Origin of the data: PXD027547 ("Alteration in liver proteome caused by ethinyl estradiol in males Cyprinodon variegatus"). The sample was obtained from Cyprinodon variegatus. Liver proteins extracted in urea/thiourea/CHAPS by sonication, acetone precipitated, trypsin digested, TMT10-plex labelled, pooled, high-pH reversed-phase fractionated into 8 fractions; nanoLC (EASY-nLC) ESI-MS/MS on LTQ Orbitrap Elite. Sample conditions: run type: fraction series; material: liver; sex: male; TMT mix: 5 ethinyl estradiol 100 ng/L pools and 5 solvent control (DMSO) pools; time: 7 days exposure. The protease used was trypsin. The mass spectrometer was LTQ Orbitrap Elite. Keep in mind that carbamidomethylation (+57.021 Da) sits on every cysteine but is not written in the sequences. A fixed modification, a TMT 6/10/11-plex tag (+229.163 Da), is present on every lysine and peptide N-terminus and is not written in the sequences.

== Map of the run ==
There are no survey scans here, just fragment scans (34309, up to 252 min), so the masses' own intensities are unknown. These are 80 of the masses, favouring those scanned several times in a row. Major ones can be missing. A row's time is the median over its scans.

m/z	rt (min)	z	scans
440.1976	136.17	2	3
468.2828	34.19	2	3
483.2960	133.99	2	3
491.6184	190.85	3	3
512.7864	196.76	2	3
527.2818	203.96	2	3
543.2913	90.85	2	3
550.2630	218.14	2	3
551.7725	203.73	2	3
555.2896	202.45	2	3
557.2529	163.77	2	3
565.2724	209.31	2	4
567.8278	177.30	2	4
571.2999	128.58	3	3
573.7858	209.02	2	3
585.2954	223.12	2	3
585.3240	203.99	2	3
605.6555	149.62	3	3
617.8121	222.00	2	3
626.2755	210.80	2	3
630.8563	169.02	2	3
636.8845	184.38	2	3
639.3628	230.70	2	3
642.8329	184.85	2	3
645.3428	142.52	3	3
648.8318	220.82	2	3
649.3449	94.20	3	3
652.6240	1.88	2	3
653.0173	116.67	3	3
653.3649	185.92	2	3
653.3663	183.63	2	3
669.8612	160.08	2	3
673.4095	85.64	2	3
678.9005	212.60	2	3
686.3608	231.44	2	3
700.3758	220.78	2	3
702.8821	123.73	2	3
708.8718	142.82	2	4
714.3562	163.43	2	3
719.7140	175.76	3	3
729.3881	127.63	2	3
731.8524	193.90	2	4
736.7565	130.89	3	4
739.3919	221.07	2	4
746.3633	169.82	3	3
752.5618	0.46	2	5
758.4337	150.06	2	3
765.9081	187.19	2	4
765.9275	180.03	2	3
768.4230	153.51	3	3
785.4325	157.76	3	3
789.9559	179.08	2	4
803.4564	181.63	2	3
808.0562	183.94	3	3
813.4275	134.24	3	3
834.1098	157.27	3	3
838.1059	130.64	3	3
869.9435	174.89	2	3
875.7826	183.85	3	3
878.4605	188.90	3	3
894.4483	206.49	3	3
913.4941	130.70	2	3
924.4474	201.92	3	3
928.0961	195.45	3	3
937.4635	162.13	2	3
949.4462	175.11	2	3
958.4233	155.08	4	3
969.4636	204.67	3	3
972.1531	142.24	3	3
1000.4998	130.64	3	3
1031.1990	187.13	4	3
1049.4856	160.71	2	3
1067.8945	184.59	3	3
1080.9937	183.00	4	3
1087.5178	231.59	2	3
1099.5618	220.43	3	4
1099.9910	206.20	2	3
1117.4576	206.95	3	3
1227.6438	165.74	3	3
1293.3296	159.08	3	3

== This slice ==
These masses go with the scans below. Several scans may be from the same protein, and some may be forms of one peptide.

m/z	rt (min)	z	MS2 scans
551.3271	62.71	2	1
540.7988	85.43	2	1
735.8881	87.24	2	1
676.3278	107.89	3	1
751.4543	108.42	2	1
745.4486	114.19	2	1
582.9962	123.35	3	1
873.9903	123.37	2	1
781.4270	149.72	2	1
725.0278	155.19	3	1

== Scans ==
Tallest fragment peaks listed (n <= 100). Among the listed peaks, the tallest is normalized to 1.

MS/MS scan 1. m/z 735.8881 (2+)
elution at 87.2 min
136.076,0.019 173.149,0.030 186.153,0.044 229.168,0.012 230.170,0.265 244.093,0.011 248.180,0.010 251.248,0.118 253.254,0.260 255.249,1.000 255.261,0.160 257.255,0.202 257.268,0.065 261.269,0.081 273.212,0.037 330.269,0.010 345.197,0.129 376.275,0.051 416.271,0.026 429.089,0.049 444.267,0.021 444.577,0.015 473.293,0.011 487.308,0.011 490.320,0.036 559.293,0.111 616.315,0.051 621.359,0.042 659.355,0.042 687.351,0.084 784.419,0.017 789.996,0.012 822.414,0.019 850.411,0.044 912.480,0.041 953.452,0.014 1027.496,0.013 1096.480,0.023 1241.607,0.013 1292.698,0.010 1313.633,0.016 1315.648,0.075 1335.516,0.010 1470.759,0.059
Peptide call: DVDGAYMNK (99%)
From: Keratin 5 (A0A3Q2DBD7) (or a close relative)
Annotated peaks: 136.08: imm Y, 230.17: whole tag, 244.09: internal-DGA, 345.20: b1, 376.28: y1, 416.27: a2, 444.27: b2, 473.29: y2-NH3, 490.32: y2, 559.29: b3, 616.32: b4, 621.36: y3, 659.36: a5, 687.35: b5, 784.42: y4, 822.41: a6, 850.41: b6, 912.48: y6, 1470.76: precursor

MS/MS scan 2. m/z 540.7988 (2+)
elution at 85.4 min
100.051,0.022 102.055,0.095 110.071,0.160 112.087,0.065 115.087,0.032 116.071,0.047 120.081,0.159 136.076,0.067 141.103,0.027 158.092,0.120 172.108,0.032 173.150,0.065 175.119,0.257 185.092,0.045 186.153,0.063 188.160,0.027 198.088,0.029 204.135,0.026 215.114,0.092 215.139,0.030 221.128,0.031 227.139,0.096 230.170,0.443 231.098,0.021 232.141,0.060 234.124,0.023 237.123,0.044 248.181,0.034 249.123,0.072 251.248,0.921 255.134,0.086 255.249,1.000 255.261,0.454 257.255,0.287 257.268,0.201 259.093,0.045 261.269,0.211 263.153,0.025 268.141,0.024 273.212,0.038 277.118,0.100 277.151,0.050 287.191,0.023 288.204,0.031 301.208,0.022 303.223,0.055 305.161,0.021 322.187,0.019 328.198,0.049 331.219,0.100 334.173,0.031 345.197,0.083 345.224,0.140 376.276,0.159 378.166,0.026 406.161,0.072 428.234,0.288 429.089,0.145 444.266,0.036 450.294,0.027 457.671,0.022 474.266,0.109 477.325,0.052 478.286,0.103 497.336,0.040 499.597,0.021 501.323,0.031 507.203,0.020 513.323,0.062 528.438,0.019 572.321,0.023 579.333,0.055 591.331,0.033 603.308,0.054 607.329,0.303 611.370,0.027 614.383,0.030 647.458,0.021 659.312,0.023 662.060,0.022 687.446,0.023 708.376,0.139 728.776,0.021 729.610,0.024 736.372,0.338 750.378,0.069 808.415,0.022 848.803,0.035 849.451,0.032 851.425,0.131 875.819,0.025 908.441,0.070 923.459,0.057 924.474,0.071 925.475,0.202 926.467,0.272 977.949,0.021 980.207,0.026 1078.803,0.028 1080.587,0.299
Peptide call: TFEELGR (99%)
From: Carotenoid-cleaving dioxygenase, mitochondrial (A0A3Q2DIA0)
Annotated peaks: 102.06: imm E, 112.09: imm R-NH3, 120.08: imm F, 158.09: y1-NH3, 175.12: y1, 215.11: y2-NH3, 230.17: whole tag, 232.14: y2, 303.22: a1, 328.20: y3-NH3, 331.22: b1, 345.22: y3, 406.16: internal-FEE, 450.29: a2, 474.27: y4, 478.29: b2, 579.33: a3, 603.31: y5, 607.33: b3, 708.38: a4, 736.37: b4, 750.38: y6, 849.45: b5, 1080.59: precursor

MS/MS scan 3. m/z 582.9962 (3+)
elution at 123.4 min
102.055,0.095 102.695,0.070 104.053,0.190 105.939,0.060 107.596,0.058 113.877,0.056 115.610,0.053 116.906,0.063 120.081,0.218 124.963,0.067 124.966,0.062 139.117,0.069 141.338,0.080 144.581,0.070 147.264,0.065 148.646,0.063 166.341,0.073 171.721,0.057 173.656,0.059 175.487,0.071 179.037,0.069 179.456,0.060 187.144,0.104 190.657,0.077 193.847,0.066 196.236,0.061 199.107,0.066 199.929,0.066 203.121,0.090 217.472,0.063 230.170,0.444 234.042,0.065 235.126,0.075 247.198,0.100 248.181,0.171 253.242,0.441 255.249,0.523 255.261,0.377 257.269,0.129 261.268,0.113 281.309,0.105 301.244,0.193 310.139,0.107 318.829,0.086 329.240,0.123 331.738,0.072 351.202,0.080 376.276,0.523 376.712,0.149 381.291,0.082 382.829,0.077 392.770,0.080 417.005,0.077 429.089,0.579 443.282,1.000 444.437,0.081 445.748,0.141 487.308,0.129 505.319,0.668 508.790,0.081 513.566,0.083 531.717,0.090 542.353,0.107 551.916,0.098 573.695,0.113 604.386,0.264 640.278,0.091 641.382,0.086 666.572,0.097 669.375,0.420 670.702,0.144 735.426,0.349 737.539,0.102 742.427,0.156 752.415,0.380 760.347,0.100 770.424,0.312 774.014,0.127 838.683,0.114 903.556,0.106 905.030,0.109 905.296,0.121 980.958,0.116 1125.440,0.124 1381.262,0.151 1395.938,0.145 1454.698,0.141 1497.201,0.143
Peptide call: VNPETLEMVEK (99%)
From: Carotenoid-cleaving dioxygenase, mitochondrial (A0A3Q2DIA0)
Annotated peaks: 102.06: imm E, 104.05: imm M, 230.17: whole tag, 301.24: a1, 329.24: b1, 376.28: y1, 443.28: b2, 487.31: y2-H2O, 505.32: y2, 604.39: y3, 641.38: a4, 669.38: b4, 735.43: y4, 742.43: a5, 752.42: b5-H2O, 770.42: b5

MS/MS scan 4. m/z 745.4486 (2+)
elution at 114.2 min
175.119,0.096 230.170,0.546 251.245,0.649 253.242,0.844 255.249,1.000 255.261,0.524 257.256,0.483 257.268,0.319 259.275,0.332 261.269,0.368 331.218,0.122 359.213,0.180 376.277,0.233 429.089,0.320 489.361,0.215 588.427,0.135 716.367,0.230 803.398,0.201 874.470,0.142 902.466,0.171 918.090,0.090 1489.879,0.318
Peptide call: ELEDSVVLK (95%)
From: Melanoma inhibitory activity protein 3-like (A0A3Q2CC54)
Annotated peaks: 230.17: whole tag, 331.22: a1, 359.21: b1, 376.28: y1, 489.36: y2, 588.43: y3, 716.37: b4, 803.40: b5, 874.47: a6, 902.47: b6, 1489.88: precursor

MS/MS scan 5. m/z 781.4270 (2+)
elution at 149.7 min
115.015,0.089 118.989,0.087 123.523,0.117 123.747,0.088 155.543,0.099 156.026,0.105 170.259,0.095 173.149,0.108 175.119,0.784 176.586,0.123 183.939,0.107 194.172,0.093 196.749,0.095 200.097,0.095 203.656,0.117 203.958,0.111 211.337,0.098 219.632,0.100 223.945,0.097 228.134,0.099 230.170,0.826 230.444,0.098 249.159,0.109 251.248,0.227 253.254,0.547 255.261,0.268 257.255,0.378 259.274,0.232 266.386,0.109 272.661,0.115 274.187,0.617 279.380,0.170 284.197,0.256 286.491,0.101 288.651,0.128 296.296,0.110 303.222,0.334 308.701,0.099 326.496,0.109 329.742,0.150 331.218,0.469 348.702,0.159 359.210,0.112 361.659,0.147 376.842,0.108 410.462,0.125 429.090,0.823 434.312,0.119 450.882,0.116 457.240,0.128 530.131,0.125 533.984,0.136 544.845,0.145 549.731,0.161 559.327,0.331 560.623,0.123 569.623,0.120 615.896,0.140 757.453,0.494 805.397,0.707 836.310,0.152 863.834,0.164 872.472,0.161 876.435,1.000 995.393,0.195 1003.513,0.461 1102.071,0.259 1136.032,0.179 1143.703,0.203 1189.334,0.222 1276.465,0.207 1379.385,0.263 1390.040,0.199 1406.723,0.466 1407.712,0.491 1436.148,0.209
Peptide call: TLDMDAIVAEVR (99%)
From: Keratin 5 (A0A3Q2DBD7) (or a close relative)
Annotated peaks: 175.12: y1, 230.17: whole tag, 274.19: y2, 284.20: internal-AIV, 303.22: a1, 331.22: b1, 457.24: y4-NH3, 559.33: b3, 757.45: y7, 805.40: b5, 872.47: y8, 876.44: b6, 1003.51: y9

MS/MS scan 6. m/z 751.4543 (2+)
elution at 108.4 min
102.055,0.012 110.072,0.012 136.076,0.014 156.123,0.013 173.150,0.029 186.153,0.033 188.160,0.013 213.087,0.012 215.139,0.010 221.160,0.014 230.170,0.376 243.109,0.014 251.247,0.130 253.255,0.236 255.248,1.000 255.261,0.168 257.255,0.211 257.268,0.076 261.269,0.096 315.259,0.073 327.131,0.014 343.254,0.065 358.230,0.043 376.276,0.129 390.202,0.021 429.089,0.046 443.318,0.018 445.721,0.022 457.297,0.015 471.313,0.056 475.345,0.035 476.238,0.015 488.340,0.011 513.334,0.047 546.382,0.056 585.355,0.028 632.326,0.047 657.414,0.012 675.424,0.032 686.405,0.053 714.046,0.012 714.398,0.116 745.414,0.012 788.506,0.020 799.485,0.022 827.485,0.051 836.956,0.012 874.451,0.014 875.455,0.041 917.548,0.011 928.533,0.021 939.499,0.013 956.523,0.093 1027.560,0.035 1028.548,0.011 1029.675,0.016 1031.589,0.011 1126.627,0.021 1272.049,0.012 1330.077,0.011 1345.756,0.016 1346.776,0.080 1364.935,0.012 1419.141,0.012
Peptide call: LQNEIEAVK (99%)
From: Keratin 5 (A0A3Q2DBD7) (or a close relative)
Annotated peaks: 102.06: imm E, 230.17: whole tag, 315.26: a1, 343.25: b1, 376.28: y1, 443.32: a2, 471.31: b2, 475.35: y2, 546.38: y3, 585.36: b3, 657.41: y4-H2O, 675.42: y4, 686.41: a4, 714.40: b4, 788.51: y5, 799.49: a5, 827.49: b5, 917.55: y6, 928.53: a6, 939.50: b6-NH3, 956.52: b6, 1027.56: b7, 1031.59: y7, 1126.63: b8

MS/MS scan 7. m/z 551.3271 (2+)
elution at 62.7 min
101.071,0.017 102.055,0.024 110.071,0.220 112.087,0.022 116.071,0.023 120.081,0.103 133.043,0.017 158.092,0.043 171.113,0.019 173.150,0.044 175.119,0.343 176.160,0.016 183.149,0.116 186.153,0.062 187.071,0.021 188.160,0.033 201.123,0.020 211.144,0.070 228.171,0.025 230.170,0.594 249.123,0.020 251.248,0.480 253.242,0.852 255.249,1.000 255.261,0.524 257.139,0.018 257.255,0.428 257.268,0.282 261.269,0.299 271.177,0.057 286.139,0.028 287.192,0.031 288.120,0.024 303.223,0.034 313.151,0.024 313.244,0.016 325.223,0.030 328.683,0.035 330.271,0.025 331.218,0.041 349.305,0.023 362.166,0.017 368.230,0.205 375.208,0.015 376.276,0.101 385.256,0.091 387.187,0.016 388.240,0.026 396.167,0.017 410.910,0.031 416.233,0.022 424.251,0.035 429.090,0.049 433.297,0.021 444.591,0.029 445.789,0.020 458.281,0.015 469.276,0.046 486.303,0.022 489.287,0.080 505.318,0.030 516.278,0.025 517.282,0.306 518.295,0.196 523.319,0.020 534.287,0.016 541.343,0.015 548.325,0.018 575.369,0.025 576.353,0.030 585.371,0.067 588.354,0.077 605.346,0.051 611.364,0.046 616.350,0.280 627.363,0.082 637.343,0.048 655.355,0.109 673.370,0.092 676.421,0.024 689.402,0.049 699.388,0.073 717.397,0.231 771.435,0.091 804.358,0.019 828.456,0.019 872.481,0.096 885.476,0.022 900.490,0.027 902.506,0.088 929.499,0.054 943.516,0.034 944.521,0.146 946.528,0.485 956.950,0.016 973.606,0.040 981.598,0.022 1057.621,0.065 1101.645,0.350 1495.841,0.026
Peptide call: TGEVTPIR (99%)
From: Carotenoid-cleaving dioxygenase, mitochondrial (A0A3Q2DIA0)
Annotated peaks: 102.06: imm E, 112.09: imm R-NH3, 158.09: y1-NH3, 175.12: y1, 230.17: whole tag, 271.18: y2-NH3, 303.22: a1, 331.22: b1, 368.23: y3-NH3, 385.26: y3, 388.24: b2, 469.28: y4-NH3, 486.30: y4, 489.29: a3, 517.28: b3, 585.37: y5, 588.35: a4, 616.35: b4, 689.40: a5, 699.39: b5-H2O, 717.40: b5, 771.44: y7, 1101.65: precursor

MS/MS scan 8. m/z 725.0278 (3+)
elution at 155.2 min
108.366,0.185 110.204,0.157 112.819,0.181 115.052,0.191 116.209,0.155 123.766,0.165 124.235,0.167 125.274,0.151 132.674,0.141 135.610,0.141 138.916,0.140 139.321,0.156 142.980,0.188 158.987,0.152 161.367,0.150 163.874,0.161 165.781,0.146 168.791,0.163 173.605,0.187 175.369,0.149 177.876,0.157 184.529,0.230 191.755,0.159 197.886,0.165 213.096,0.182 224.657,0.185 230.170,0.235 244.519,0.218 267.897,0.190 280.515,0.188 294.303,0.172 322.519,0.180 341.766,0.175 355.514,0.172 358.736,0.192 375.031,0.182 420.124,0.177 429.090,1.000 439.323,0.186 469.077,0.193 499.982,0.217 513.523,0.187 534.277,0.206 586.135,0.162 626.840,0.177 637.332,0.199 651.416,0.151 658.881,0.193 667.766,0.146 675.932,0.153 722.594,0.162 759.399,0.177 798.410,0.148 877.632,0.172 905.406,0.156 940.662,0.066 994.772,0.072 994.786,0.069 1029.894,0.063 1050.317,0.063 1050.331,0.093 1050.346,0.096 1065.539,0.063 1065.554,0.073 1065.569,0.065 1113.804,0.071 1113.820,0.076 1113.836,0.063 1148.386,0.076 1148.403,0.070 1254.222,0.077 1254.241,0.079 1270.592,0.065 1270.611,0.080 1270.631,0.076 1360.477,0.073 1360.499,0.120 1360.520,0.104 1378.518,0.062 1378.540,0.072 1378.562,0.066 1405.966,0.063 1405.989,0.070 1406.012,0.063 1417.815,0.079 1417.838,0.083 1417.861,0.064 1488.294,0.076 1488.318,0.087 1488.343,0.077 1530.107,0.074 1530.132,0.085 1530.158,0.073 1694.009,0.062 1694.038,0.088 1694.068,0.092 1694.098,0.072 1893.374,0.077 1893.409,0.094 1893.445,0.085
Peptide call: no peptide assigned

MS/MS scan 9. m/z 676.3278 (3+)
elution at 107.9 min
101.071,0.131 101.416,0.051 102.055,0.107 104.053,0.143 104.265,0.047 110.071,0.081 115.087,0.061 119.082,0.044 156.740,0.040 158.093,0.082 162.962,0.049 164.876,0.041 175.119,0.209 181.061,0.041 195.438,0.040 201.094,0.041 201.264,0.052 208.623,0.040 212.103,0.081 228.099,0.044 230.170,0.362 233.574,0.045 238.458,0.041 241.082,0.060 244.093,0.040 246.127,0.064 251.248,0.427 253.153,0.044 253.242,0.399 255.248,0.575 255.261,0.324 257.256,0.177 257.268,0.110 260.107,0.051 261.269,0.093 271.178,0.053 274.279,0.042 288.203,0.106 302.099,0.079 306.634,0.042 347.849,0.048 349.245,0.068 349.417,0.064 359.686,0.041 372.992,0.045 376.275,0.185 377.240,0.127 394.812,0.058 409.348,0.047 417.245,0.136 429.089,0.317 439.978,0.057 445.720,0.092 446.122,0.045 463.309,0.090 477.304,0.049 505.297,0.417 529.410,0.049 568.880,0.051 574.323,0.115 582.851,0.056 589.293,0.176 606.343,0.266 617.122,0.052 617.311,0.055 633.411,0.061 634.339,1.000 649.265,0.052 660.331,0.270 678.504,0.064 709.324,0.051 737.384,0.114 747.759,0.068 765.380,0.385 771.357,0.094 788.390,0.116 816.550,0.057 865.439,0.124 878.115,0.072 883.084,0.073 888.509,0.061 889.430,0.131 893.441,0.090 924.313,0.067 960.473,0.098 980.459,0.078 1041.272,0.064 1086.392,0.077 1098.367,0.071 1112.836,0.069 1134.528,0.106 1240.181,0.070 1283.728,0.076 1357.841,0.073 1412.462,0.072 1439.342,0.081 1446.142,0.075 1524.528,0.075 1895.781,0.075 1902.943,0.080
Peptide call: FQEMQSSATQAGDELR (99%)
From: Keratin 5 (A0A3Q2DBD7) (or a close relative)
Annotated peaks: 101.07: imm Q, 102.06: imm E, 104.05: imm M, 158.09: y1-NH3, 175.12: y1, 230.17: whole tag, 244.09: internal-AGD, 271.18: y2-NH3, 288.20: y2, 302.10: internal-GDE, 349.25: a1, 377.24: b1, 417.25: y3, 477.30: a2, 505.30: b2, 589.29: y5, 606.34: a3, 617.31: b3-NH3, 634.34: b3, 660.33: y6, 737.38: a4, 765.38: b4, 771.36: y7-NH3, 788.39: y7, 865.44: a5, 889.43: y8, 893.44: b5, 960.47: y9, 1134.53: y11

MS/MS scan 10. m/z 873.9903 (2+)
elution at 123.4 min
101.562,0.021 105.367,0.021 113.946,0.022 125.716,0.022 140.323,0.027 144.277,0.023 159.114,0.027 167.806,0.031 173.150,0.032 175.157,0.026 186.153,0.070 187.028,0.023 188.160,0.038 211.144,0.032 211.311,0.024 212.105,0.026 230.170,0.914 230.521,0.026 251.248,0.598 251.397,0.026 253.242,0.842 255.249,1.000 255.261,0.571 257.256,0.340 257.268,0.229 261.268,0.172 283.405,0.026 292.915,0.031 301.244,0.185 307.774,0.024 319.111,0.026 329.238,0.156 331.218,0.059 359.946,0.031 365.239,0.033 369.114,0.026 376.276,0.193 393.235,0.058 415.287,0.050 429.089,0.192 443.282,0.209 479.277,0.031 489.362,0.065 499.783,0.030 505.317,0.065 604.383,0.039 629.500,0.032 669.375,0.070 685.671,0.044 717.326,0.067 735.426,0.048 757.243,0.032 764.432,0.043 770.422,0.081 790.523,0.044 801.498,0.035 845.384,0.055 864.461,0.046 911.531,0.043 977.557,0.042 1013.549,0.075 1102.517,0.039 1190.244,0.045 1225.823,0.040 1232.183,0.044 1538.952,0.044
The same neutral mass as scan 3, in a different charge state and at about the same time. Recurring here: that scan's b1, b2, b4, b5, y1, y2, y3 and y4.
Peptide call: VNPETLEMVEK (99%)
From: Carotenoid-cleaving dioxygenase, mitochondrial (A0A3Q2DIA0)
Annotated peaks: 230.17: whole tag, 301.24: a1, 329.24: b1, 376.28: y1, 415.29: a2, 443.28: b2, 505.32: y2, 604.38: y3, 669.38: b4, 735.43: y4, 770.42: b5, 864.46: y5, 977.56: y6

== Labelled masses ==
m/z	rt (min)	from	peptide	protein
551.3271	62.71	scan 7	TGEVTPIR	Carotenoid-cleaving dioxygenase, mitochondrial (A0A3Q2DIA0)
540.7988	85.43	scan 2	TFEELGR	Carotenoid-cleaving dioxygenase, mitochondrial (A0A3Q2DIA0)
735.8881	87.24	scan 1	DVDGAYMNK	Keratin 5 (A0A3Q2DBD7) (or a close relative)
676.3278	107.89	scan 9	FQEMQSSATQAGDELR	Keratin 5 (A0A3Q2DBD7) (or a close relative)
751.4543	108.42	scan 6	LQNEIEAVK	Keratin 5 (A0A3Q2DBD7) (or a close relative)
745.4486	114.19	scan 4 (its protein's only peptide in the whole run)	ELEDSVVLK	Melanoma inhibitory activity protein 3-like (A0A3Q2CC54) (rests on one peptide)
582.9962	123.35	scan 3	VNPETLEMVEK	Carotenoid-cleaving dioxygenase, mitochondrial (A0A3Q2DIA0)
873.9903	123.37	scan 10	VNPETLEMVEK	Carotenoid-cleaving dioxygenase, mitochondrial (A0A3Q2DIA0)
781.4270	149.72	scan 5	TLDMDAIVAEVR	Keratin 5 (A0A3Q2DBD7) (or a close relative)
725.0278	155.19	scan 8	unknown	-

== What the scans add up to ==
- Scans 1, 5, 6 and 9: 4 peptides of Keratin 5 (A0A3Q2DBD7). These scans cover residues 254-262, 308-319, 341-356 and 372-380 of its 535 residues.
- Scans 2, 3, 7 and 10: 3 peptides of Carotenoid-cleaving dioxygenase, mitochondrial (A0A3Q2DIA0). These scans cover residues 172-182, 311-318 and 526-532 of its 551 residues.